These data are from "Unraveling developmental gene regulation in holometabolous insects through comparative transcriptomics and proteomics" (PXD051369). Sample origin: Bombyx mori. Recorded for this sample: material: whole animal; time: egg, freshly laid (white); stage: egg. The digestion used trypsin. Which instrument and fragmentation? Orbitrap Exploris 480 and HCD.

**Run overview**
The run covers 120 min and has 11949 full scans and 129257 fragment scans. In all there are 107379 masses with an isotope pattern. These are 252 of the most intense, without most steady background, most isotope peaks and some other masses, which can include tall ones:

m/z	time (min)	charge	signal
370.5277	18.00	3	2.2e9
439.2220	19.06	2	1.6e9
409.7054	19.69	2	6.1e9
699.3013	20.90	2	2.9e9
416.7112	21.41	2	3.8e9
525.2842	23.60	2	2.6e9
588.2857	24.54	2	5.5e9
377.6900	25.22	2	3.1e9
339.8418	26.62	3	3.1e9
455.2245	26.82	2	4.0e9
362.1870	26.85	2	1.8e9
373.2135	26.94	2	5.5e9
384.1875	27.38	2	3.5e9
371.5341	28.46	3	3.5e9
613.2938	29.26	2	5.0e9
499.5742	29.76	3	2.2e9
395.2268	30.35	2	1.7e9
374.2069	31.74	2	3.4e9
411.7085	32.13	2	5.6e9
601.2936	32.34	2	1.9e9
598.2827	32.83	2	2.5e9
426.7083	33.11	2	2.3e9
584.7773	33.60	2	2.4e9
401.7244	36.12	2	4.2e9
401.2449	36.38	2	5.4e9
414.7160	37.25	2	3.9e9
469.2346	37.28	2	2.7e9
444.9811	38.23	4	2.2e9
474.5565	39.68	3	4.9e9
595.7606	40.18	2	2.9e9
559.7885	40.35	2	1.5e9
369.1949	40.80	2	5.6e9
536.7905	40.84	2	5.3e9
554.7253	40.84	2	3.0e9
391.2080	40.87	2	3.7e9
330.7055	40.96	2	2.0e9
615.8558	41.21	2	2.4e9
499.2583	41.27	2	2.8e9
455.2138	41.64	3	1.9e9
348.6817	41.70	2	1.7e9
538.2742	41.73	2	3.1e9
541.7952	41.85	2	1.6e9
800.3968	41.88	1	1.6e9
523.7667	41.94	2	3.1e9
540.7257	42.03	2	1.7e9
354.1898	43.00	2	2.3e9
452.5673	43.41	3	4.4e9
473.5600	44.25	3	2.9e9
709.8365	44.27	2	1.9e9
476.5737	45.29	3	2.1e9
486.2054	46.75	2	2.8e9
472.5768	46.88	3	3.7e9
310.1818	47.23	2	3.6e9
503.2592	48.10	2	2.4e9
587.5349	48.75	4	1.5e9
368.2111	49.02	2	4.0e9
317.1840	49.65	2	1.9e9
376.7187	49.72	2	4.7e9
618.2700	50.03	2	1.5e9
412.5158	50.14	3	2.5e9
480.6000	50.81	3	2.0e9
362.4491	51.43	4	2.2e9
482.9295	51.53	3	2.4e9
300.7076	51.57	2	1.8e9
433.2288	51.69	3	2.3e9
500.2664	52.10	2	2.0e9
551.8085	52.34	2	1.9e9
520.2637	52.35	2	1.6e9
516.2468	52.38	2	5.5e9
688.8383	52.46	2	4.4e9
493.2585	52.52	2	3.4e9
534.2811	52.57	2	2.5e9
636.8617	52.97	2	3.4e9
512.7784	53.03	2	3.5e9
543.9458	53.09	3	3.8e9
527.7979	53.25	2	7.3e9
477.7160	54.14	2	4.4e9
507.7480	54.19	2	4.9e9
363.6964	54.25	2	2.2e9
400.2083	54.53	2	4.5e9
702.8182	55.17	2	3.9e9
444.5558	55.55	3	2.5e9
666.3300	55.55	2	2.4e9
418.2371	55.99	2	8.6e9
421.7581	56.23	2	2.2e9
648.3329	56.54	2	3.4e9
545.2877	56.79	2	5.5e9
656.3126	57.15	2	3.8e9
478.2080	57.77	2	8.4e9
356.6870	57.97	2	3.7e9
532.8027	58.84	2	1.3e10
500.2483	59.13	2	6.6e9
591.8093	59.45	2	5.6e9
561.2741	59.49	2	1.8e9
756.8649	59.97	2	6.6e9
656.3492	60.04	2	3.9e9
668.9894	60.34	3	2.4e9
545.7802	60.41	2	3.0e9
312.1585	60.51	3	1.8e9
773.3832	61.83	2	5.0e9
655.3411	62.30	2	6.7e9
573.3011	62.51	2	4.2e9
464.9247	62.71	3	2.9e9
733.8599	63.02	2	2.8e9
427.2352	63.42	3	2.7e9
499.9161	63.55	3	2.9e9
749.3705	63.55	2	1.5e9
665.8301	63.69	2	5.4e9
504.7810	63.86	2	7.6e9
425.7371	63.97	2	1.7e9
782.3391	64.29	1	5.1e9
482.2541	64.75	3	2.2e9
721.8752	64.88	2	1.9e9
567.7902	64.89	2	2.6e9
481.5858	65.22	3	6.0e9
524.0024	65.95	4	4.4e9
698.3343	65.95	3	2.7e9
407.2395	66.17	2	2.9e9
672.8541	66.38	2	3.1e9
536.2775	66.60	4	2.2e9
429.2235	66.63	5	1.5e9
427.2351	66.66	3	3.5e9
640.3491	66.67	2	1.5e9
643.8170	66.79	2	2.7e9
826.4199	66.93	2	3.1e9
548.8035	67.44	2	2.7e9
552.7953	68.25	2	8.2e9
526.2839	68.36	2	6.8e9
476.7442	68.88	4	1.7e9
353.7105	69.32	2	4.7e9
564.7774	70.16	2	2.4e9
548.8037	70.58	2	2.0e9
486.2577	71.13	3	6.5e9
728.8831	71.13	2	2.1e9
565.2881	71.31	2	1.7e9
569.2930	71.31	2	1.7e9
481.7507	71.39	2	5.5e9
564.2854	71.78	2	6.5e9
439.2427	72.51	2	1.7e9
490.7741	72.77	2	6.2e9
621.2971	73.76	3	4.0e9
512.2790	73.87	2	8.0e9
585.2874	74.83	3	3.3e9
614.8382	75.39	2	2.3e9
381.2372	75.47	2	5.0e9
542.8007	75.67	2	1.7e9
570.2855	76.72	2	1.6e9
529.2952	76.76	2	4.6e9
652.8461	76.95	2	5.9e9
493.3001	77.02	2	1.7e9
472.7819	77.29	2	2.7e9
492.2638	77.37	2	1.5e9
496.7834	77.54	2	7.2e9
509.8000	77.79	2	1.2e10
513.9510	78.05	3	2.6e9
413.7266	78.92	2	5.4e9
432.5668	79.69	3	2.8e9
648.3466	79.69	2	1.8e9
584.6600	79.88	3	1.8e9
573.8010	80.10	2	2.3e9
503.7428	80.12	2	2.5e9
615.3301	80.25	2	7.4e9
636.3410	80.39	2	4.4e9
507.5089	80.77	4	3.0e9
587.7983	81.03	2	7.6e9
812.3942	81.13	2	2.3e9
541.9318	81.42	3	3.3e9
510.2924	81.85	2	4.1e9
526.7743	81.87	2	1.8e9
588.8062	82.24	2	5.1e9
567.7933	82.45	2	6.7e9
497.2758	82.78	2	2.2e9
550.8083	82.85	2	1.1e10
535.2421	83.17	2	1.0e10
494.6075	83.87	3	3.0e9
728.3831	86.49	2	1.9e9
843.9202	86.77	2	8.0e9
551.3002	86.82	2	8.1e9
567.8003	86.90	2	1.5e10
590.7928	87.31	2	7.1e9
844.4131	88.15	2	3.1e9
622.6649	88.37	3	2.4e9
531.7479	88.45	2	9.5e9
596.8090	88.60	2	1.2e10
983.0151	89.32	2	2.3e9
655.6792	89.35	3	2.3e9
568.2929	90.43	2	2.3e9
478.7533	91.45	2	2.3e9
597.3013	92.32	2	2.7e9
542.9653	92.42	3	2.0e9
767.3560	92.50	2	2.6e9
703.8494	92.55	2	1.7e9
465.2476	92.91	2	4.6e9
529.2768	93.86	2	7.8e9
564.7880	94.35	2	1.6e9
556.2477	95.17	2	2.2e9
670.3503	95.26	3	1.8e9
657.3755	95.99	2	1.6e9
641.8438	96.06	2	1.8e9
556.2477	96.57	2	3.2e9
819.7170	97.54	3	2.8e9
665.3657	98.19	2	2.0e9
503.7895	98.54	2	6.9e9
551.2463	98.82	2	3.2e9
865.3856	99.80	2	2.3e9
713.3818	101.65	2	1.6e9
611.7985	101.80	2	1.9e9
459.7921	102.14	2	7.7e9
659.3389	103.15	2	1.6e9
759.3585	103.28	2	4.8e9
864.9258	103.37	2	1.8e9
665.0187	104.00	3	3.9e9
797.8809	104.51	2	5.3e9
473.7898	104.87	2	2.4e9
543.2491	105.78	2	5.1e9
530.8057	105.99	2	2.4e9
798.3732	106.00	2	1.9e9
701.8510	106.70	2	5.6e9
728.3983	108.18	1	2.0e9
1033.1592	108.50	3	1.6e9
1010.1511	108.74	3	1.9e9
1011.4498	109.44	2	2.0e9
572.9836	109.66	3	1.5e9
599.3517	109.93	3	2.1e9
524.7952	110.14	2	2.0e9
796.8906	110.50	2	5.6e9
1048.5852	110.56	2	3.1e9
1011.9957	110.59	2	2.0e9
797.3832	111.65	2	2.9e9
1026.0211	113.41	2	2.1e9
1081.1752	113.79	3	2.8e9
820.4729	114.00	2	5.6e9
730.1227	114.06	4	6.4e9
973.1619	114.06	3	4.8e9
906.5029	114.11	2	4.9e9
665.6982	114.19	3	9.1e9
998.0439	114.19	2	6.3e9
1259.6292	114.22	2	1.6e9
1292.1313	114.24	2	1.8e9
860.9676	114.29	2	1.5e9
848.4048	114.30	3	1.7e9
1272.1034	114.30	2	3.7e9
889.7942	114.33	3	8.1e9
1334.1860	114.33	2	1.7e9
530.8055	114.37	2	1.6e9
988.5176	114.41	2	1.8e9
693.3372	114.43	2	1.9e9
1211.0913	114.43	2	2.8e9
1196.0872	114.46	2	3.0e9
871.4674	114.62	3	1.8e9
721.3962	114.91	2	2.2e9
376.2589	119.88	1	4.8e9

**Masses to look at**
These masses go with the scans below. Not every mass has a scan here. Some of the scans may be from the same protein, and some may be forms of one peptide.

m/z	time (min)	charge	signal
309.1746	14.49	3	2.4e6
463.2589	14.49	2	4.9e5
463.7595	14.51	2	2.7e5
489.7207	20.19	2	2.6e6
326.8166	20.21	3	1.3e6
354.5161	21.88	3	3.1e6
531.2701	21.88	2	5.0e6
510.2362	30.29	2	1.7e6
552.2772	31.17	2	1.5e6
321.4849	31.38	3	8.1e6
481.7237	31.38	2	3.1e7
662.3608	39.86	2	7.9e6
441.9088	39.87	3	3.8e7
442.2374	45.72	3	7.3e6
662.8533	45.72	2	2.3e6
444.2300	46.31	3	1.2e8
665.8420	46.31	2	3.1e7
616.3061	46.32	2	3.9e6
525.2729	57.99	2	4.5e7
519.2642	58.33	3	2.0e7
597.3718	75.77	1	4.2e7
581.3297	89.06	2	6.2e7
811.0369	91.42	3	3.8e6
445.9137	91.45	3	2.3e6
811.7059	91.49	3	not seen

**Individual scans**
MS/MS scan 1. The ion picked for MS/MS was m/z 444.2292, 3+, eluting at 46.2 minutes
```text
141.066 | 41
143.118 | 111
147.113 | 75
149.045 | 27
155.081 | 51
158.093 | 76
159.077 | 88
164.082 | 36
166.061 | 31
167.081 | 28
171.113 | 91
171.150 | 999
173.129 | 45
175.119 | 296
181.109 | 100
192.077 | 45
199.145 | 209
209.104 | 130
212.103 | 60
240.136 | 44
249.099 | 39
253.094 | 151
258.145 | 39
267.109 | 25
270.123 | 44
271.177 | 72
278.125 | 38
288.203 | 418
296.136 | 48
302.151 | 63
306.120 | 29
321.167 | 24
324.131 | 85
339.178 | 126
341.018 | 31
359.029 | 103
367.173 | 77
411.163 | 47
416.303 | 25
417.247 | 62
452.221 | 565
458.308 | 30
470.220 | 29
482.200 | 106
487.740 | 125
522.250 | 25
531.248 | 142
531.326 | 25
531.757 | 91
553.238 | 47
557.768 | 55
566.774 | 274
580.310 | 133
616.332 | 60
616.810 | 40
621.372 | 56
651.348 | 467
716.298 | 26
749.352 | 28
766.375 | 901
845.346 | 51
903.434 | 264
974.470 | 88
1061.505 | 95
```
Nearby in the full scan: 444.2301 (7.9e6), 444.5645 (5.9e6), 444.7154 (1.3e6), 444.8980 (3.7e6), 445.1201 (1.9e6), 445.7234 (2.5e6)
First choice: VVASAHDAYELR - firm, 99%
Protein: Large ribosomal subunit protein eL22 (RpL22, Q5UAR7)
Marked peaks: y1 at 175.12, y2 at 288.20, y3 at 417.25, y4 at 580.31, y5 at 651.35, y6 at 766.38, y7 at 903.43, y7 2+ at 452.22, y8 at 974.47, y8 2+ at 487.74, y9 at 1061.51, y10 2+ at 566.77, b2 at 199.15, y1-NH3 at 158.09, y2-NH3 at 271.18, y6-NH3 at 749.35, y10-H2O 2+ at 557.77, a2 at 171.15, int AS-H2O at 141.07, int VA-CO at 143.12, int AS at 159.08, int VA at 171.11, int AH-CO at 181.11, int AH at 209.10, int VAS-H2O at 240.14, int HD at 253.09, int VAS at 258.15, int SAH-H2O at 278.13, int SAH at 296.14, int AHD at 324.13, int ASAH at 367.17, int SAHD at 411.16

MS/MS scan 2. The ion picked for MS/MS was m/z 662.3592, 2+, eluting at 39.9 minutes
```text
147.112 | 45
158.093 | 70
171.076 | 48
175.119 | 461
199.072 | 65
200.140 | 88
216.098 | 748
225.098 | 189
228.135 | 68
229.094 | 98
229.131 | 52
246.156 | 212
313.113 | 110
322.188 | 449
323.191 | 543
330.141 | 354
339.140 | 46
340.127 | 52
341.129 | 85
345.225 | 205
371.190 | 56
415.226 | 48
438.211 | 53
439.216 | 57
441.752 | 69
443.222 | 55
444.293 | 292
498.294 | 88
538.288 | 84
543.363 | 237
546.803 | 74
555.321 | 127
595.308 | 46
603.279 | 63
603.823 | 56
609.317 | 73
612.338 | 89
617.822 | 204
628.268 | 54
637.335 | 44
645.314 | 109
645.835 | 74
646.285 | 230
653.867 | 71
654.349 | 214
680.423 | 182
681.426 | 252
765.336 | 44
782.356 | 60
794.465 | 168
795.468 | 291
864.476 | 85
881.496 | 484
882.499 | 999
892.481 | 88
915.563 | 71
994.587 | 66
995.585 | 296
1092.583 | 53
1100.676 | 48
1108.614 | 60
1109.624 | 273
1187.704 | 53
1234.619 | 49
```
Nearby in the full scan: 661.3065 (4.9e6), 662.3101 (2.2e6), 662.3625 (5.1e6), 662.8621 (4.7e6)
First choice: TNNLSNHVVVAR - firm, 99%
Protein: Large ribosomal subunit protein eL22 (RpL22, Q5UAR7)
Marked peaks: y1 at 175.12, y2 at 246.16, y3 at 345.23, y4 at 444.29, y5 at 543.36, y6 at 680.42, y7 at 794.47, y8 at 881.50, y9 at 994.59, y10 at 1108.61, b2 at 216.10, b3 at 330.14, b4 at 443.22, y1-NH3 at 158.09, y2-NH3 at 229.13, y8-NH3 at 864.48, b2-NH3 at 199.07, b3-NH3 at 313.11, int SNH at 339.14, int SNHV at 438.21

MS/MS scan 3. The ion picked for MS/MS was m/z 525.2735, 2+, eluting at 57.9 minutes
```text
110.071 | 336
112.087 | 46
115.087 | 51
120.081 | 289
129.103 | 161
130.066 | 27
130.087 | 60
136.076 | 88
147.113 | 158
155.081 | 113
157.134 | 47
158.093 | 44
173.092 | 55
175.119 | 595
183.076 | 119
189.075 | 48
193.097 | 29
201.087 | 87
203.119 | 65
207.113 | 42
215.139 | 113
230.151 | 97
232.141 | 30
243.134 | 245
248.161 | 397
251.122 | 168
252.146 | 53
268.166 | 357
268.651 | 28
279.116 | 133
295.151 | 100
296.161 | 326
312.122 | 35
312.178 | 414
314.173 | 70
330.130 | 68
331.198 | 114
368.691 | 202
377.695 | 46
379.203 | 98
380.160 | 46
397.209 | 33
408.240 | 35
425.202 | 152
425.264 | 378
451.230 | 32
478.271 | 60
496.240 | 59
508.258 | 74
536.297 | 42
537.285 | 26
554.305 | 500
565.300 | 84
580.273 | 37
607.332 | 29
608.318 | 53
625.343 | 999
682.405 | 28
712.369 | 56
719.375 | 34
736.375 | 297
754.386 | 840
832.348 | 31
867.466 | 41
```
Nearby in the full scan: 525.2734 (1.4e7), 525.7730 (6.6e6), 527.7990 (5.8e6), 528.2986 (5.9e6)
First choice: (pyro)-QAIEAEIHR - firm, 99%
Protein: vesicle-fusing ATPase (ter94, Q2V0H5)
Marked peaks: y1 at 175.12, y2 at 312.18, y3 at 425.26, y4 at 554.31, y5 at 625.34, y6 at 754.39, y6 2+ at 377.70, y7 at 867.47, b2 at 183.08, b3 at 296.16, b4 at 425.20, b5 at 496.24, y1-NH3 at 158.09, y2-NH3 at 295.15, y3-NH3 at 408.24, y4-H2O at 536.30, y4-H2O 2+ at 268.65, y5-H2O at 607.33, y5-NH3 at 608.32, y6-H2O at 736.38, y6-H2O 2+ at 368.69, a2 at 155.08, a3 at 268.17, a4 at 397.21, int EA-CO at 173.09, int EA at 201.09, int IE-CO at 215.14, int IE at 243.13, int AIE at 314.17, int EAE at 330.13, int AEIH at 451.23, immonium H at 110.07, immonium R-NH3 at 112.09

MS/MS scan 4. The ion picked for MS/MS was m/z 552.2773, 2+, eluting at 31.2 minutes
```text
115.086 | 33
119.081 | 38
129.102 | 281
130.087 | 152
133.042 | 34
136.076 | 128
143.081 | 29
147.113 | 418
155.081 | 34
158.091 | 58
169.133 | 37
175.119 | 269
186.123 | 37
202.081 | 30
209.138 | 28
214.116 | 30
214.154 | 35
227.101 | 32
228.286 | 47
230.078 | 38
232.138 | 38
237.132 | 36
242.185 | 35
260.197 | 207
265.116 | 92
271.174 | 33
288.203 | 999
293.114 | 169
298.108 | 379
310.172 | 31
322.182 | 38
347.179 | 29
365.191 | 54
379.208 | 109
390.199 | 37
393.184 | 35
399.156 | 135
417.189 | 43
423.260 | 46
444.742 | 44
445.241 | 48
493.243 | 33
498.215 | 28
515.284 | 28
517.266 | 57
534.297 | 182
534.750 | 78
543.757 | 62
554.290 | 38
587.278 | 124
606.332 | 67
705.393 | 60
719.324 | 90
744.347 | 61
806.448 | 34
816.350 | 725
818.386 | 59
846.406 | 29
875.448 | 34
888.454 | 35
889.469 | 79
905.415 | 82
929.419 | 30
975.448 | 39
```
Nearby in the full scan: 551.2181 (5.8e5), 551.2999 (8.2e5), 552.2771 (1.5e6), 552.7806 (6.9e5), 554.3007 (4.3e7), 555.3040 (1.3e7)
First choice: (ac)-RSVSDNDIR - fair, 80%
Protein: vesicle-fusing ATPase (ter94, Q2V0H5), if the peptide is right
Marked peaks: y1 at 175.12, y2 at 288.20, y4 at 517.27, y6 at 719.32, y7 at 818.39, y8 at 905.42, b5 at 587.28, b7 at 816.35, b8 at 929.42, y1-NH3 at 158.09, y2-NH3 at 271.17, parent-NH3 2+ at 543.76

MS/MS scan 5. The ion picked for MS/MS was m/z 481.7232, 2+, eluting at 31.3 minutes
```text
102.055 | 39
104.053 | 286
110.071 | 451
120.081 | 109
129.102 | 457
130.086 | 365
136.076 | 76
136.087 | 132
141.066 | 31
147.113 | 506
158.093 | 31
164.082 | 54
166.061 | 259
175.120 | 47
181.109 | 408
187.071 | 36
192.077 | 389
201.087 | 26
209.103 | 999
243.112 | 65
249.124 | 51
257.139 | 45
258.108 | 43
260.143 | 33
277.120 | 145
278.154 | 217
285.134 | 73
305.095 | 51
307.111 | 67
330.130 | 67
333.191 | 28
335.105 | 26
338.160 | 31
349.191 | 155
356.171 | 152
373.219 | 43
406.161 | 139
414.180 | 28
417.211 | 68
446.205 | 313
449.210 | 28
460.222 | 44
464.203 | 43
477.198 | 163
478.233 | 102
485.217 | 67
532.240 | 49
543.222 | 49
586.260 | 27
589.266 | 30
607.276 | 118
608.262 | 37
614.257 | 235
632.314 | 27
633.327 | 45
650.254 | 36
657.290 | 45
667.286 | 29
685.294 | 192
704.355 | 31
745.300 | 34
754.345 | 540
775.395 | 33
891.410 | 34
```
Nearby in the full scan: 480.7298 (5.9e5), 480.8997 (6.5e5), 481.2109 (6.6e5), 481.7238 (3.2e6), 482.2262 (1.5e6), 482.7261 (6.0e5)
First choice: AHFEEAMK - firm, 99%
Protein: vesicle-fusing ATPase (ter94, Q2V0H5)
Marked peaks: y1 at 147.11, y2 at 278.15, y3 at 349.19, y4 at 478.23, y5 at 607.28, y6 at 754.35, y7 at 891.41, y7 2+ at 446.21, b2 at 209.10, b3 at 356.17, b4 at 485.22, b4 2+ at 243.11, b5 at 614.26, b6 at 685.29, y1-H2O at 129.10, y1-NH3 at 130.09, y2-H2O at 260.14, y4-H2O at 460.22, y5-H2O at 589.27, b3-H2O at 338.16, b6-H2O at 667.29, a2 at 181.11, a5 at 586.26, int EA at 201.09, int FE-CO at 249.12, int HF-CO at 257.14, int FE at 277.12, int HF at 285.13, int EEA at 330.13, int FEE at 406.16, int HFE at 414.18, int FEEA at 477.20, int HFEE at 543.22, immonium E at 102.06, immonium M at 104.05, immonium H at 110.07, immonium F at 120.08

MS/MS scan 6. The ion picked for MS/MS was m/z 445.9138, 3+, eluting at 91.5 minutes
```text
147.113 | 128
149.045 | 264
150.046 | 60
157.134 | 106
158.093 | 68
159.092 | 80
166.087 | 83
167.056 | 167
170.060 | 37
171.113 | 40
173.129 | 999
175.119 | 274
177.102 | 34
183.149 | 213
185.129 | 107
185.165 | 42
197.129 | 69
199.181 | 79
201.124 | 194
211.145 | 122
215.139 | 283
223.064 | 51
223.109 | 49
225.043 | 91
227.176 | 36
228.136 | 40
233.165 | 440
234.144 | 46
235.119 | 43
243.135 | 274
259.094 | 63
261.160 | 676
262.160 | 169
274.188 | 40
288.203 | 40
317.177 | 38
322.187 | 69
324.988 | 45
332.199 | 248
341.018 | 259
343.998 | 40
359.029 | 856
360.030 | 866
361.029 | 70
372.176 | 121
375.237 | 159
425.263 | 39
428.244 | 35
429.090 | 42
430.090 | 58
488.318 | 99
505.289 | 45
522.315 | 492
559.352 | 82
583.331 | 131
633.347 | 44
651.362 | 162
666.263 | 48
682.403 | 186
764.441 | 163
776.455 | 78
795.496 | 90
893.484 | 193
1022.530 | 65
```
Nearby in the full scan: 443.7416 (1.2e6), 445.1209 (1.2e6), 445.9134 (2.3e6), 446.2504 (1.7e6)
First choice: SILEEIEPHLR - firm, 99%
Protein: DnaJ homolog subfamily C member 10 (A0A8R2G893)
Marked peaks: y1 at 175.12, y2 at 288.20, y3 at 425.26, y4 at 522.32, y5 at 651.36, y6 at 764.44, y7 at 893.48, y8 at 1022.53, b2 at 201.12, y1-NH3 at 158.09, y4-NH3 at 505.29, y5-H2O at 633.35, y5-H2O 2+ at 317.18, a2 at 173.13, int LEE at 372.18

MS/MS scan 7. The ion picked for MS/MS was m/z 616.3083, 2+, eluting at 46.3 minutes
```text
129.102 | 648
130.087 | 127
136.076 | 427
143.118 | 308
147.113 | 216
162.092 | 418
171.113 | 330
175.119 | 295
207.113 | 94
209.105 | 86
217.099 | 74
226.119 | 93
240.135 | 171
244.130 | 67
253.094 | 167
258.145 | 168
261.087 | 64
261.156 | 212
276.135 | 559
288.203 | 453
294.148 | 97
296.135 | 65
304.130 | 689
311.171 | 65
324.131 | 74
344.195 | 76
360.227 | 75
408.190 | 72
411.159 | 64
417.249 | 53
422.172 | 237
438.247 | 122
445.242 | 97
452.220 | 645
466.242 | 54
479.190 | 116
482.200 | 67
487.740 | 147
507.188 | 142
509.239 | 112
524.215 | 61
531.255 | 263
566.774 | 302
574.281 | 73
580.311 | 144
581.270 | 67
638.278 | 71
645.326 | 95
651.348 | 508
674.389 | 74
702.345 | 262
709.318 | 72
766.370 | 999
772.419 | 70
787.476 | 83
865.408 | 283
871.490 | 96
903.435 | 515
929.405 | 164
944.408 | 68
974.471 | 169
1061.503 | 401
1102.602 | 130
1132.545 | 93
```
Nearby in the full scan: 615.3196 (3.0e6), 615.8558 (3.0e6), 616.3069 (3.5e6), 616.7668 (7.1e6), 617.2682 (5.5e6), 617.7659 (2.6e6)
Against scan 1, the neutral mass is about 99.06 Da lighter. The two peak together, so the shorter may have broken off the longer in the ion source. The peaks in common include scan 1's y5, y6, y7, y7 2+, y8, y8 2+, y9 and y10 2+.
First choice: VASAHDAYELR - firm, 99%
Protein: Large ribosomal subunit protein eL22 (RpL22, Q5UAR7)
Marked peaks: y1 at 175.12, y2 at 288.20, y3 at 417.25, y4 at 580.31, y5 at 651.35, y6 at 766.37, y7 at 903.44, y7 2+ at 452.22, y8 at 974.47, y8 2+ at 487.74, y9 at 1061.50, y9 2+ at 531.26, y10 at 1132.55, y10 2+ at 566.77, b2 at 171.11, b3 at 258.15, b5 at 466.24, b6 at 581.27, b8 2+ at 408.19, b9 at 944.41, b3-H2O at 240.14, b4-H2O at 311.17, a2 at 143.12, a5 at 438.25, int AH at 209.11, int HD at 253.09, int SAH at 296.14, int AHD at 324.13, immonium Y at 136.08

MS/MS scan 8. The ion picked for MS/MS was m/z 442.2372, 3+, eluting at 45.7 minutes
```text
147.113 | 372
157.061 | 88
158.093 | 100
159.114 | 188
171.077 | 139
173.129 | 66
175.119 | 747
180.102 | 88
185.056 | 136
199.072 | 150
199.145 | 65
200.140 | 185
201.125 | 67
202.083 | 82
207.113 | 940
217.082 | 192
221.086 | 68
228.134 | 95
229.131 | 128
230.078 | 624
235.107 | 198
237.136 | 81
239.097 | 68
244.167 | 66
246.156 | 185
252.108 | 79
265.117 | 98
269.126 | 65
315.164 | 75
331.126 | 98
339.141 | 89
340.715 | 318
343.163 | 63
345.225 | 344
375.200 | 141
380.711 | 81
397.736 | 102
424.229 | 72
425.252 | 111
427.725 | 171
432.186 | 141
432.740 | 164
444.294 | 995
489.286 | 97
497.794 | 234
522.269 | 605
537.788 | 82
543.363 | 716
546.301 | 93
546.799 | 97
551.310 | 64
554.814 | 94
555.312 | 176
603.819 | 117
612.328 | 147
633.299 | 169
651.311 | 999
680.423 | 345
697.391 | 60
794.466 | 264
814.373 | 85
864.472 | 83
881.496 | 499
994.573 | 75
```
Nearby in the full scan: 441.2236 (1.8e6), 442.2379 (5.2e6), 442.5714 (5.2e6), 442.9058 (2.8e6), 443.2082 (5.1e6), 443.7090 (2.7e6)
Relative to scan 2, this peptide measures about 0.99 Da heavier. Recurring here: that scan's y2, y3, y4, y5, y6, y7, y8 and y9. Shifted by that mass: scan 2's b2 to 217.08, b3 to 331.13.
First choice: TN(deam)NLSNHVVVAR - good, 90% or TNN(deam)LSNHVVVAR - speculative, 5%
These differ only in where the modification sits.
Protein: Large ribosomal subunit protein eL22 (RpL22, Q5UAR7)
Marked peaks (top candidate): y1 at 175.12, y2 at 246.16, y3 at 345.23, y4 at 444.29, y5 at 543.36, y6 at 680.42, y6 2+ at 340.72, y7 at 794.47, y7 2+ at 397.74, y8 at 881.50, y9 at 994.57, y9 2+ at 497.79, y10 2+ at 554.81, y11 2+ at 612.33, b2 at 217.08, b3 at 331.13, y1-NH3 at 158.09, y2-NH3 at 229.13, y8-NH3 at 864.47, y8-NH3 2+ at 432.74, y9-NH3 2+ at 489.29, y10-NH3 2+ at 546.30, y11-NH3 2+ at 603.82, b2-H2O at 199.07, int LS-CO at 173.13, int VV at 199.15, int NL-CO at 200.14, int LS at 201.13, int SN at 202.08, int NL at 228.13, int N(deam)N at 230.08, int HV at 237.14, int NH at 252.11, int NLS at 315.16, int SNH at 339.14, int N(deam)NL at 343.16, y10-NH3 2+ isotope at 546.80

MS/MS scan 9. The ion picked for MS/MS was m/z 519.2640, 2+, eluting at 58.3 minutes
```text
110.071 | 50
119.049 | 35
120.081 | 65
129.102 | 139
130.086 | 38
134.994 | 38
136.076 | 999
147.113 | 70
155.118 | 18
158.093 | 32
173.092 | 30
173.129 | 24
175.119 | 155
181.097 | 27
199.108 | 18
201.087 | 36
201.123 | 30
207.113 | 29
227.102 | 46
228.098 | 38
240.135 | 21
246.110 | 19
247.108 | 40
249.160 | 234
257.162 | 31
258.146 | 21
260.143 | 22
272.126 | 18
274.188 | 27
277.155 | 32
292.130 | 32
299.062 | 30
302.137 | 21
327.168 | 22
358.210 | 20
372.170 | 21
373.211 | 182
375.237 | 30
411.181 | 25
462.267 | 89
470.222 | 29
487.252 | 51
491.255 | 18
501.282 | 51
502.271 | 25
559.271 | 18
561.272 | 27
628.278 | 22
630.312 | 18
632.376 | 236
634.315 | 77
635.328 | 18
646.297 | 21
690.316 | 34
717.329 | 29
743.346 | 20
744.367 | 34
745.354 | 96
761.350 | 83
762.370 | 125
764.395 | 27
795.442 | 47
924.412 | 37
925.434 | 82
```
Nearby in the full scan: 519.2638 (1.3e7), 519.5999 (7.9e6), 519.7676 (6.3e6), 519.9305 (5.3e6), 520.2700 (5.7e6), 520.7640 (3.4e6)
First choice: unknown
Several fragments fit a peptide of similar m/z: MKETAEAYLGSTVR, 3+, precursor 519.26. Ions: y1 at 175.12, b2 at 260.14, y2 at 274.19, y3 at 375.24, y4 at 462.27, b5 at 561.27, y6 at 632.38, b6 at 690.32, b7 at 761.35, b8 at 924.41

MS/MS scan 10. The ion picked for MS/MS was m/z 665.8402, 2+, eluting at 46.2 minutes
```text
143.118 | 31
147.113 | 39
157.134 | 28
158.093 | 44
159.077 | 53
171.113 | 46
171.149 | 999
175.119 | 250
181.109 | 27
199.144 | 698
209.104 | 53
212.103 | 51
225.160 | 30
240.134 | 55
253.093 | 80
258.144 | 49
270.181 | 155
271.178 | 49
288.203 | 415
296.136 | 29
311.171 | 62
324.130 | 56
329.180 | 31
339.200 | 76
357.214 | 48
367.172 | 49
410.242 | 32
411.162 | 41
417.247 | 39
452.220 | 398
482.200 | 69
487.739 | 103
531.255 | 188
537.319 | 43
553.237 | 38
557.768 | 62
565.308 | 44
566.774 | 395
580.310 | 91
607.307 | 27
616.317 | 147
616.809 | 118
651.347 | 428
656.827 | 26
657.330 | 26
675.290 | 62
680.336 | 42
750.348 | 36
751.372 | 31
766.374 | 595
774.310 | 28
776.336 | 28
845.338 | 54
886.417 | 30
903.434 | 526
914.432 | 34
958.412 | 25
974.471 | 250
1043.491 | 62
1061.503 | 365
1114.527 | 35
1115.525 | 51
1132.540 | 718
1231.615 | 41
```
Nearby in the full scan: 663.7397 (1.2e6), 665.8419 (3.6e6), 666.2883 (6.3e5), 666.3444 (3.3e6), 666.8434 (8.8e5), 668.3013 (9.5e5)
Same neutral mass as scan 1, at another charge and at about the same time. Recurring here: scan 1's y5, y6, y7, y7 2+, y8, y8 2+, y9 and y10 2+.
First choice: VVASAHDAYELR - firm, 99%
Protein: Large ribosomal subunit protein eL22 (RpL22, Q5UAR7)
Marked peaks: y1 at 175.12, y2 at 288.20, y3 at 417.25, y4 at 580.31, y5 at 651.35, y6 at 766.37, y7 at 903.43, y7 2+ at 452.22, y8 at 974.47, y8 2+ at 487.74, y9 at 1061.50, y9 2+ at 531.26, y10 at 1132.54, y10 2+ at 566.77, y11 at 1231.62, b2 at 199.14, b3 at 270.18, b4 at 357.21, b6 at 565.31, b7 at 680.34, b8 at 751.37, b9 at 914.43, y1-NH3 at 158.09, y2-NH3 at 271.18, y10-H2O at 1114.53, y10-H2O 2+ at 557.77, y11-H2O 2+ at 607.31, b4-H2O at 339.20, b5-H2O at 410.24, a2 at 171.15, a6 at 537.32, parent-NH3 2+ at 657.33, int VA-CO at 143.12, int AS at 159.08, int VA at 171.11, int AH-CO at 181.11, int AH at 209.10, int VAS-H2O at 240.13, int HD at 253.09, int VAS at 258.14, int SAH at 296.14, int AHD at 324.13, int VASA at 329.18, int ASAH at 367.17, int SAHD at 411.16

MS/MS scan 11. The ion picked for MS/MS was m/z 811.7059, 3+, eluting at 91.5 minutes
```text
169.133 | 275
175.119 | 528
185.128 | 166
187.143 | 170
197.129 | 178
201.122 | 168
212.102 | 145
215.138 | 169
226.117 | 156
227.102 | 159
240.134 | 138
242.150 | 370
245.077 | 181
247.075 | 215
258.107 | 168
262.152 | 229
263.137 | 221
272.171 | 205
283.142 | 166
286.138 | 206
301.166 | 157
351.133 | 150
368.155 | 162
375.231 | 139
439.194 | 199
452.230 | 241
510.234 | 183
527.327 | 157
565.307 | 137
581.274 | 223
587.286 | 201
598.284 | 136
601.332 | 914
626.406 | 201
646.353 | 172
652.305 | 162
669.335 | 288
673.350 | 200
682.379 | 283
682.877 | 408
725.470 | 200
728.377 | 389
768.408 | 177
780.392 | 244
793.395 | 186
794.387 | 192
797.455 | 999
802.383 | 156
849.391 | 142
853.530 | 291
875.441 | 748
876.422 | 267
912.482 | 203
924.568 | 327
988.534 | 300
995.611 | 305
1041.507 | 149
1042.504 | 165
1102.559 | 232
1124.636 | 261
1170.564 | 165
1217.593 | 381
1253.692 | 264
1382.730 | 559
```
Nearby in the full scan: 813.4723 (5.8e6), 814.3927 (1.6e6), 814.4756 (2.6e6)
First choice: QQQAAAAVMDMDEEDPVPEISR via the M+3 peak - firm, 99%
Protein: vesicle-fusing ATPase (ter94, Q2V0H5)
Marked peaks: y1 at 175.12, y2 at 262.15, y3 at 375.23, y5 at 601.33, y5 2+ at 301.17, y7 at 797.46, y8 at 912.48, y9 at 1041.51, y10 at 1170.56, b6 at 598.28, b7 at 669.34, b8 at 768.41, y6-H2O at 682.38, b3-NH3 at 368.16, b4-NH3 at 439.19, b5-NH3 at 510.23, b6-NH3 at 581.27, b7-NH3 at 652.31, int AAV at 242.15, y9 isotope at 1042.50

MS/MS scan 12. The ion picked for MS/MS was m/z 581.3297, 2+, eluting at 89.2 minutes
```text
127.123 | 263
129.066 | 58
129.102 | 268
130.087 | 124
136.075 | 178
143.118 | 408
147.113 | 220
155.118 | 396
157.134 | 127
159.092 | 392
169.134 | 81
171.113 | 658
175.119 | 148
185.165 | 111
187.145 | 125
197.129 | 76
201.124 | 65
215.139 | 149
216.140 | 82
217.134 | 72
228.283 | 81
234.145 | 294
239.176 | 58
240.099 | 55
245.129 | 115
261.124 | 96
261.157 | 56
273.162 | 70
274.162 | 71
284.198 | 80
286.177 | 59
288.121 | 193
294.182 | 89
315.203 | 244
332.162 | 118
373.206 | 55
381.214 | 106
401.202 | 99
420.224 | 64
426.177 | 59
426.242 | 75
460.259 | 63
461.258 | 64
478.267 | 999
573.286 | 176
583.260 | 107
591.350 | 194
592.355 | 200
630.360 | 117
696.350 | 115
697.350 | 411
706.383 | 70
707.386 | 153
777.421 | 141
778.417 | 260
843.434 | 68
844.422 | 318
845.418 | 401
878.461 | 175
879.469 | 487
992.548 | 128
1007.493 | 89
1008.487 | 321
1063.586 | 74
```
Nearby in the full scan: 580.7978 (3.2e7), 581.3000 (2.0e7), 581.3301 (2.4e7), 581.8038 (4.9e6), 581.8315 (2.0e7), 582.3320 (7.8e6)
First choice: VAITADIPFSK - firm, 99%
Protein: Large ribosomal subunit protein eL22 (RpL22, Q5UAR7)
Marked peaks: y1 at 147.11, y2 at 234.15, y3 at 381.21, y4 at 478.27, y5 at 591.35, y6 at 706.38, y7 at 777.42, y8 at 878.46, b2 at 171.11, b3 at 284.20, y1-H2O at 129.10, y1-NH3 at 130.09, y4-H2O at 460.26, a2 at 143.12, int AIT at 286.18, int TAD at 288.12, int PFS at 332.16, int ITAD at 401.20

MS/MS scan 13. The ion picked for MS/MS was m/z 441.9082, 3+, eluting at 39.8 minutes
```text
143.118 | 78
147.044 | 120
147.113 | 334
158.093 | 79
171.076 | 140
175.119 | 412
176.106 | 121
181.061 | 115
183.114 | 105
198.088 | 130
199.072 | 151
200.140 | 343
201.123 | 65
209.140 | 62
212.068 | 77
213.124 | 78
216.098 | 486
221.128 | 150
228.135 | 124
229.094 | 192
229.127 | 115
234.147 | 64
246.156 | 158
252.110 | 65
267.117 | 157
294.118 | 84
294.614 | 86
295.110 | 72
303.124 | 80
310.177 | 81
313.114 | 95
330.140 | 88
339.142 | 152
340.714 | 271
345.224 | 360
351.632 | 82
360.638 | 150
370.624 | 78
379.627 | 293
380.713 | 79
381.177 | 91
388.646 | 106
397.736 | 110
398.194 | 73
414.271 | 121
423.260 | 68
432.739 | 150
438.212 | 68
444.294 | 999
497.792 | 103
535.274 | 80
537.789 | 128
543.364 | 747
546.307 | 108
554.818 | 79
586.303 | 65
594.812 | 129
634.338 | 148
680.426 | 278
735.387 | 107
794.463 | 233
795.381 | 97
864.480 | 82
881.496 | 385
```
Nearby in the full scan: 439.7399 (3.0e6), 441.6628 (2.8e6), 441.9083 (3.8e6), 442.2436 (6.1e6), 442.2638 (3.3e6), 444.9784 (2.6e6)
The same neutral mass as scan 2, in a different charge state and at about the same time. Recurring here: scan 2's y1, y2, y3, y4, y5, y6, y7 and y8.
First choice: TNNLSNHVVVAR - firm, 99%
Protein: Large ribosomal subunit protein eL22 (RpL22, Q5UAR7)
Marked peaks: y1 at 175.12, y2 at 246.16, y3 at 345.22, y4 at 444.29, y5 at 543.36, y6 at 680.43, y6 2+ at 340.71, y7 at 794.46, y7 2+ at 397.74, y8 at 881.50, y9 2+ at 497.79, y10 2+ at 554.82, b2 at 216.10, b3 at 330.14, y1-NH3 at 158.09, y2-NH3 at 229.13, y8-NH3 2+ at 432.74, y10-NH3 2+ at 546.31, b2-H2O at 198.09, b2-NH3 at 199.07, b3-NH3 at 313.11, int LS-H2O at 183.11, int NL-CO at 200.14, int LS at 201.12, int NL at 228.14, int NN at 229.09, int NH at 252.11, int SNH at 339.14, int SNHV at 438.21

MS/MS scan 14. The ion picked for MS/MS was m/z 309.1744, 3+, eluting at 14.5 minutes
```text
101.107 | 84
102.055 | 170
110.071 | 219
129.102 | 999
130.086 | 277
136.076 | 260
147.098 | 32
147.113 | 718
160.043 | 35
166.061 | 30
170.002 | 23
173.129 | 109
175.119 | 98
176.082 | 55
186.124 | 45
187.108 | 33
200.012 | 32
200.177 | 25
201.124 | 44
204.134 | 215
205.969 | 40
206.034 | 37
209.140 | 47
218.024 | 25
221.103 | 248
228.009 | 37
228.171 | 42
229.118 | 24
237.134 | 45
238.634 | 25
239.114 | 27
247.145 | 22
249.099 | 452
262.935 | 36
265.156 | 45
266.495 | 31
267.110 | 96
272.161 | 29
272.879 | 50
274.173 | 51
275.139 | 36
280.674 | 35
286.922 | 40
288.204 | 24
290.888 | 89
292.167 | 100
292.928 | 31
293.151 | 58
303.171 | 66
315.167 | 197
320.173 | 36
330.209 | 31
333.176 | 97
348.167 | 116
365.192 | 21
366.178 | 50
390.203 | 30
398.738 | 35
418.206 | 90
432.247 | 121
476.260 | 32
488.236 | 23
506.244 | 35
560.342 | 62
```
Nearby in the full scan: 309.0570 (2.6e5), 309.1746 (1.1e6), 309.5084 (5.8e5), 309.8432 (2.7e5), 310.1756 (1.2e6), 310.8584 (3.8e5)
First choice: EHVKVEGK - firm, 99%
Protein: Large ribosomal subunit protein eL22 (RpL22, Q5UAR7)
Marked peaks: y1 at 147.11, y2 at 204.13, y3 at 333.18, y4 at 432.25, y5 at 560.34, y5 2+ at 280.67, y6 2+ at 330.21, y7 2+ at 398.74, b2 at 267.11, b3 at 366.18, b7 2+ at 390.20, y1-H2O at 129.10, y1-NH3 at 130.09, y2-H2O at 186.12, y2-NH3 at 187.11, y3-H2O at 315.17, y5-NH3 2+ at 272.16, b2-H2O at 249.10, b3-H2O at 348.17, b4-H2O at 476.26, b4-H2O 2+ at 238.63, a1 at 102.06, a2 at 239.11, parent-H2O 3+ at 303.17, int VK-CO at 200.18, int VE-CO at 201.12, int HV-CO at 209.14, int VK at 228.17, int VE at 229.12, int HV at 237.13, immonium K at 101.11, immonium H at 110.07

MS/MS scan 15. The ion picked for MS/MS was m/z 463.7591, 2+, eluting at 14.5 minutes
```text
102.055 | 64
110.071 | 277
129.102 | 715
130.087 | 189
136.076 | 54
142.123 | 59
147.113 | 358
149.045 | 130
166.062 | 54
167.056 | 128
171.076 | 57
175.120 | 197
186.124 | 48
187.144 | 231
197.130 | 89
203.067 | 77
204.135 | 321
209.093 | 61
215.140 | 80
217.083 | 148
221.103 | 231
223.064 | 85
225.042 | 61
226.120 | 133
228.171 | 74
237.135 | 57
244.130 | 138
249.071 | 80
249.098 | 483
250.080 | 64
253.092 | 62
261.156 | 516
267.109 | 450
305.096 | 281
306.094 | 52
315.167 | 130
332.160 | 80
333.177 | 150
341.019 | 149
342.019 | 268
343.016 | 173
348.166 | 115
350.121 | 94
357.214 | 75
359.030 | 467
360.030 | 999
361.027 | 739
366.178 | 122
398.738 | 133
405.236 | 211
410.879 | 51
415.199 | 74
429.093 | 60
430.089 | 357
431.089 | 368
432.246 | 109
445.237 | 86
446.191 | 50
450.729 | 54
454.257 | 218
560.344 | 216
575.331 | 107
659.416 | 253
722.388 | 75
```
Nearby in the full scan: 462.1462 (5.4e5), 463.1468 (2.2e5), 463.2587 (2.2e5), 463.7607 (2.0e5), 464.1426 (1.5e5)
First choice: EHVKVEGK via the M+1 peak - firm, 99%
Protein: Large ribosomal subunit protein eL22 (RpL22, Q5UAR7)
Marked peaks: y1 at 147.11, y2 at 204.14, y3 at 333.18, y4 at 432.25, y5 at 560.34, y6 at 659.42, y7 2+ at 398.74, b2 at 267.11, b3 at 366.18, b6 at 722.39, y1-H2O at 129.10, y1-NH3 at 130.09, y2-H2O at 186.12, y3-H2O at 315.17, b2-H2O at 249.10, b3-H2O at 348.17, b5-H2O at 575.33, a1 at 102.06, parent-H2O 2+ at 454.26, int KVE at 357.21, immonium H at 110.07

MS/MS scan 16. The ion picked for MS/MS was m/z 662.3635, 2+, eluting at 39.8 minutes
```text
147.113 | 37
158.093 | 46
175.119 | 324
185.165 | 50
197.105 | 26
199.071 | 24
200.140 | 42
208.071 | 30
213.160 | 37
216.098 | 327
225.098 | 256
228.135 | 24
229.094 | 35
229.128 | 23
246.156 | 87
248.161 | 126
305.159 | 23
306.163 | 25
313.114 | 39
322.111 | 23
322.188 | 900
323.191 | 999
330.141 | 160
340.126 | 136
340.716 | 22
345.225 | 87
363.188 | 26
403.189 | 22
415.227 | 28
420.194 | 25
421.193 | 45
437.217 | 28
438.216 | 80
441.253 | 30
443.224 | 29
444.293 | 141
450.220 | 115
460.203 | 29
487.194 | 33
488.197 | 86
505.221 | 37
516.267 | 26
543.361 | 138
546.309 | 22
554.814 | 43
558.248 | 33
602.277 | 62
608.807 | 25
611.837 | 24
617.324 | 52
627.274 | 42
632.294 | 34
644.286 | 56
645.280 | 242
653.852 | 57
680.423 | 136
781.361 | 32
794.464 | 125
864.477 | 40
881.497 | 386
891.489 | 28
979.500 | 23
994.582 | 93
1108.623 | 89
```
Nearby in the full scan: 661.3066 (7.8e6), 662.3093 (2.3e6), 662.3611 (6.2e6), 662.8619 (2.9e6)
The same precursor as scan 2 and at about the same time. Shared peaks include that scan's y3, y4, y5, y6, y7, y8, y9 and y10.
First choice: TNNLSNHVVVAR - firm, 99%
Protein: Large ribosomal subunit protein eL22 (RpL22, Q5UAR7)
Marked peaks: y1 at 175.12, y2 at 246.16, y3 at 345.23, y4 at 444.29, y5 at 543.36, y6 at 680.42, y6 2+ at 340.72, y7 at 794.46, y8 at 881.50, y8 2+ at 441.25, y9 at 994.58, y10 at 1108.62, y10 2+ at 554.81, y11 2+ at 611.84, b2 at 216.10, b3 at 330.14, b4 at 443.22, b7 at 781.36, b9 at 979.50, y1-NH3 at 158.09, y2-NH3 at 229.13, y8-NH3 at 864.48, b2-NH3 at 199.07, b3-NH3 at 313.11, b6-NH3 at 627.27, a4 at 415.23, parent-NH3 2+ at 653.85

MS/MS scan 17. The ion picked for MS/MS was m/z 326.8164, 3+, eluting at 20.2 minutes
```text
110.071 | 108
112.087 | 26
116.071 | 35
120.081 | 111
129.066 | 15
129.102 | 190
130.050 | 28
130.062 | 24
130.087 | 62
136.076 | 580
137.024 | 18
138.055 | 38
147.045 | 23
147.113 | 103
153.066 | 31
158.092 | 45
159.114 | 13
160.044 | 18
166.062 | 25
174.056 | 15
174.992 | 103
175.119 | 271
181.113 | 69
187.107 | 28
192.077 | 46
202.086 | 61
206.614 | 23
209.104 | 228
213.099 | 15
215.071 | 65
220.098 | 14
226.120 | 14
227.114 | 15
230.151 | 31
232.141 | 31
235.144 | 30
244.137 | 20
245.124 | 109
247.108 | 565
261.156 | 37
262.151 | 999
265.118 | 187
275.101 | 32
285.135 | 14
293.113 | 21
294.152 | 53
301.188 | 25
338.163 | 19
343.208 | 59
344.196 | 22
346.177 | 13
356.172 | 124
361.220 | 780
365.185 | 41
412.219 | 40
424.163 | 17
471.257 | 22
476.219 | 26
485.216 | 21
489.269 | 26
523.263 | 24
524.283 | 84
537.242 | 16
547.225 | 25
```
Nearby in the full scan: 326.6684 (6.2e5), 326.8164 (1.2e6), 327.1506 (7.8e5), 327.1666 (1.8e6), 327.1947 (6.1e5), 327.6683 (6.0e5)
Against scan 5, this peptide measures about 16.00 Da heavier. The peaks in common include that scan's b2, b3, b4 and y1. Moved by the same mass: that scan's y2 to 294.15, y3 to 365.19.
First choice: AHFEEAM(ox)K - firm, 99%
Protein: vesicle-fusing ATPase (ter94, Q2V0H5)
Marked peaks: y1 at 147.11, y2 at 294.15, y3 at 365.19, b2 at 209.10, b3 at 356.17, b4 at 485.22, y1-H2O at 129.10, y1-NH3 at 130.09, y2-CH4SO at 230.15, y3-CH4SO at 301.19, y4-H2O at 476.22, b3-H2O at 338.16, immonium H at 110.07, immonium F at 120.08

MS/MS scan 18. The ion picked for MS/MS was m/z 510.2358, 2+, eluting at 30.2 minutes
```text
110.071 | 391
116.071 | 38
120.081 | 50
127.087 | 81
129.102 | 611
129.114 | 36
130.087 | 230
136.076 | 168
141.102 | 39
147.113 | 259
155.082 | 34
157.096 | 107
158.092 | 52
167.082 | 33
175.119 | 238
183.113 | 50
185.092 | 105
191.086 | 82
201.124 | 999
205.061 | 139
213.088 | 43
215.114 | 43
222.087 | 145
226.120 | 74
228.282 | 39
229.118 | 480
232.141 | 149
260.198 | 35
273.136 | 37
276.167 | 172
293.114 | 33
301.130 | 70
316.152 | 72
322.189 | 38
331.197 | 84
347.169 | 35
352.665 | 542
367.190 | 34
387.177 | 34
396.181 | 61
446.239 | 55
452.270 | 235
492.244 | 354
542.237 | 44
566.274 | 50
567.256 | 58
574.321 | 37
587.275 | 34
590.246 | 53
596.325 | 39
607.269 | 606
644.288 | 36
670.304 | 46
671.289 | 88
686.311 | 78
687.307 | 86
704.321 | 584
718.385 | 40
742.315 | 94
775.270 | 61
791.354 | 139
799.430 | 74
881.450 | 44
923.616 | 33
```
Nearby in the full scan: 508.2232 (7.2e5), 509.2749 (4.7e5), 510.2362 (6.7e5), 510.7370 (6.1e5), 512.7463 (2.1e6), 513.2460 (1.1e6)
First choice: AH(cam)FEEAMK - tentative, 40% or (cam)-AHFEEAMK - speculative, 15%
These differ only in where the modification sits.
Protein: vesicle-fusing ATPase (ter94, Q2V0H5), if the peptide is right
Marked peaks (top candidate): y1 at 147.11, y5 at 607.27, b4 at 542.24, b5 at 671.29, b6 at 742.32, y1-H2O at 129.10, y1-NH3 at 130.09, y5-NH3 at 590.25, immonium H at 110.07, immonium F at 120.08

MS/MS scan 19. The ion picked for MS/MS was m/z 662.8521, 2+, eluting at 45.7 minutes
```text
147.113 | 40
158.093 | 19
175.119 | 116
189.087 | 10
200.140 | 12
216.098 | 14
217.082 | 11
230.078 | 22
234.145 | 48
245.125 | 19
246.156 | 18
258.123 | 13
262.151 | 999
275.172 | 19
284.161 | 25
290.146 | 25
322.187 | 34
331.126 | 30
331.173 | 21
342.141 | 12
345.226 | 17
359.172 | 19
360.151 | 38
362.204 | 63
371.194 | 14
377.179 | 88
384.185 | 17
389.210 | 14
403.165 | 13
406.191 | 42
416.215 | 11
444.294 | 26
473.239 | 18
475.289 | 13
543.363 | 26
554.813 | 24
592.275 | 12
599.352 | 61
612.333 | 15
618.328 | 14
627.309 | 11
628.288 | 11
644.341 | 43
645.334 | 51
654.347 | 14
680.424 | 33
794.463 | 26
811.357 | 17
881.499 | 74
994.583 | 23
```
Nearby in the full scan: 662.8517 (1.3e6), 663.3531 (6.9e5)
Same neutral mass as scan 8, at another charge and at about the same time. Shared peaks include scan 8's y4, y5, y6, y7, y8, y9, y10 2+ and y11 2+.
First choice: TN(deam)NLSNHVVVAR - good, 90% or TNN(deam)LSNHVVVAR - speculative, 5%
These differ only in where the modification sits.
Protein: Large ribosomal subunit protein eL22 (RpL22, Q5UAR7)
Marked peaks (top candidate): y1 at 175.12, y2 at 246.16, y3 at 345.23, y4 at 444.29, y5 at 543.36, y6 at 680.42, y7 at 794.46, y8 at 881.50, y9 at 994.58, y10 2+ at 554.81, y11 2+ at 612.33, b2 at 217.08, b3 at 331.13, y1-NH3 at 158.09, a2 at 189.09, parent-NH3 2+ at 654.35

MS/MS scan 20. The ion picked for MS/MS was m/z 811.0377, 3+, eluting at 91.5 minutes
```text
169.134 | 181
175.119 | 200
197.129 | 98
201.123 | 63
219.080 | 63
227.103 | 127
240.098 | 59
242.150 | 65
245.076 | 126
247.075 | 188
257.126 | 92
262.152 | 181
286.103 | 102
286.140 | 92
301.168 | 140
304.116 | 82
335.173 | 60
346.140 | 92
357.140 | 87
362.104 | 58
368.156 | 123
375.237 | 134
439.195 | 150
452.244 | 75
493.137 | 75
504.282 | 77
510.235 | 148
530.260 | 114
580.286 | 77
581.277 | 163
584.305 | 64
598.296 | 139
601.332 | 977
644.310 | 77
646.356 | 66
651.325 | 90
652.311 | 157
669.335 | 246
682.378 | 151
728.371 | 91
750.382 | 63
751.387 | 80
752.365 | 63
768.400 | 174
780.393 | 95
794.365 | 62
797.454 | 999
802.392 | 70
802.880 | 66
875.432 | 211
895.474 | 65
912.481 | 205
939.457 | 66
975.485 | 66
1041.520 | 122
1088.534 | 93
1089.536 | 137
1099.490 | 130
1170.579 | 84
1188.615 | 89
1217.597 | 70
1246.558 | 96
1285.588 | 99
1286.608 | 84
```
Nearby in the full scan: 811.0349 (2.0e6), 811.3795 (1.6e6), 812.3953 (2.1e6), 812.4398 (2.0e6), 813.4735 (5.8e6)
First choice: QQQAAAAVMDMDEEDPVPEISR via the M+1 peak - firm, 99%
Protein: vesicle-fusing ATPase (ter94, Q2V0H5)
Marked peaks: y1 at 175.12, y2 at 262.15, y3 at 375.24, y4 at 504.28, y5 at 601.33, y5 2+ at 301.17, y7 at 797.45, y8 at 912.48, y9 at 1041.52, y10 at 1170.58, y11 at 1285.59, b2 at 257.13, b6 at 598.30, b7 at 669.34, b8 at 768.40, y5-NH3 at 584.31, b2-NH3 at 240.10, b3-NH3 at 368.16, b4-NH3 at 439.20, b5-NH3 at 510.24, b6-H2O at 580.29, b6-NH3 at 581.28, b7-H2O at 651.33, b7-NH3 at 652.31, b8-H2O at 750.38, int PV-CO at 169.13, int PV at 197.13, int IS at 201.12, int MD-CO at 219.08, int PE at 227.10, int AAV at 242.15, int DE at 245.08, int MD at 247.08, int DMD at 362.10, b8-H2O isotope at 751.39

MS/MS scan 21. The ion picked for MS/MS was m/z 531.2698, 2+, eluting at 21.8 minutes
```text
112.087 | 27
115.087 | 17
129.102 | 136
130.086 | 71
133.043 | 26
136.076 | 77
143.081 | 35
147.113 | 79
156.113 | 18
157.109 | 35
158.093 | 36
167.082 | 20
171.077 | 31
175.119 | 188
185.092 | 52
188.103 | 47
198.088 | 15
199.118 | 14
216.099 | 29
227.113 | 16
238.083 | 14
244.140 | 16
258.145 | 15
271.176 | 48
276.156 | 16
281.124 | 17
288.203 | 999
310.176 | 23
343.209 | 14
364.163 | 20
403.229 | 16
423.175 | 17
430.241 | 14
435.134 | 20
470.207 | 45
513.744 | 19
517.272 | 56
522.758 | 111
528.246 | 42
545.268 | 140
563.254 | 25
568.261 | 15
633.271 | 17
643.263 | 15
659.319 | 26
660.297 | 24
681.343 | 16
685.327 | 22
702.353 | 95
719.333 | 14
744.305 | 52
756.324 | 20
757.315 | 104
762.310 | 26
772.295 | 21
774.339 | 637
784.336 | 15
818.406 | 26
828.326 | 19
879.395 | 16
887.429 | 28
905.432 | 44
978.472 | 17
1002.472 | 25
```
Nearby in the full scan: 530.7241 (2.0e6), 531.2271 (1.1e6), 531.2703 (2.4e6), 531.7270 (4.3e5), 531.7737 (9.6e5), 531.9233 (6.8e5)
First choice: RSVSDNDIR - firm, 99%
Protein: vesicle-fusing ATPase (ter94, Q2V0H5)
Marked peaks: y1 at 175.12, y2 at 288.20, y3 at 403.23, y4 at 517.27, y6 at 719.33, y7 at 818.41, y8 at 905.43, b2 at 244.14, b3 at 343.21, b4 at 430.24, b5 at 545.27, b7 at 774.34, b8 at 887.43, y1-H2O at 157.11, y1-NH3 at 158.09, y2-NH3 at 271.18, b2-NH3 at 227.11, b5-NH3 at 528.25, b7-H2O at 756.32, b7-NH3 at 757.32, parent-NH3 2+ at 522.76, immonium R-NH3 at 112.09

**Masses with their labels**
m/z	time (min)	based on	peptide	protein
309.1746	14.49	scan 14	EHVKVEGK	RpL22
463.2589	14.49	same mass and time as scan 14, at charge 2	EHVKVEGK	RpL22
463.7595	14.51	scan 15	EHVKVEGK via the M+1 peak	RpL22
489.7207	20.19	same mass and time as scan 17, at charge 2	AHFEEAM(ox)K	ter94
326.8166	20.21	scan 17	AHFEEAM(ox)K	ter94
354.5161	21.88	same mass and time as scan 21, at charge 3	RSVSDNDIR	ter94
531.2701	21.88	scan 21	RSVSDNDIR	ter94
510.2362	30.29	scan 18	AH(cam)FEEAMK (only a guess)	ter94, if the peptide is right
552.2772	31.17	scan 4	(ac)-RSVSDNDIR (uncertain)	ter94, if the peptide is right
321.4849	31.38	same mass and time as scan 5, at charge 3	AHFEEAMK	ter94
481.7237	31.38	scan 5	AHFEEAMK	ter94
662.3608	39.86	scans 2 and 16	TNNLSNHVVVAR	RpL22
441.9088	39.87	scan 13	TNNLSNHVVVAR	RpL22
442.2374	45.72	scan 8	TN(deam)NLSNHVVVAR (site uncertain)	RpL22
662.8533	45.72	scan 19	TN(deam)NLSNHVVVAR (site uncertain)	RpL22
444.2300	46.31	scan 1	VVASAHDAYELR	RpL22
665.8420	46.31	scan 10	VVASAHDAYELR	RpL22
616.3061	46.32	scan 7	VASAHDAYELR	RpL22
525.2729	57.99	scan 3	(pyro)-QAIEAEIHR	ter94
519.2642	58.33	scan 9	not assigned	-
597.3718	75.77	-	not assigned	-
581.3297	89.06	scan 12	VAITADIPFSK	RpL22
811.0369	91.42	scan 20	QQQAAAAVMDMDEEDPVPEISR via the M+1 peak	ter94
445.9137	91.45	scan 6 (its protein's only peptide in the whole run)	SILEEIEPHLR	DnaJ homolog subfamily C member 10 (A0A8R2G893) (rests on one peptide)
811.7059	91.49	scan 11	QQQAAAAVMDMDEEDPVPEISR via the M+3 peak	ter94

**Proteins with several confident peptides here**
- Scans 1, 2, 7, 8, 10, 12, 13, 14, 15, 16 and 19: 5 peptides of Large ribosomal subunit protein eL22 (RpL22, Q5UAR7). These scans cover residues 65-84, 89-99 and 121-132 of its 147 residues.
- Scans 3, 5, 11, 17, 20 and 21: 4 peptides of vesicle-fusing ATPase (ter94, Q2V0H5). These scans cover residues 699-707, 712-741 and 745-753 of its 805 residues. Scans 4 and 18 may belong here too.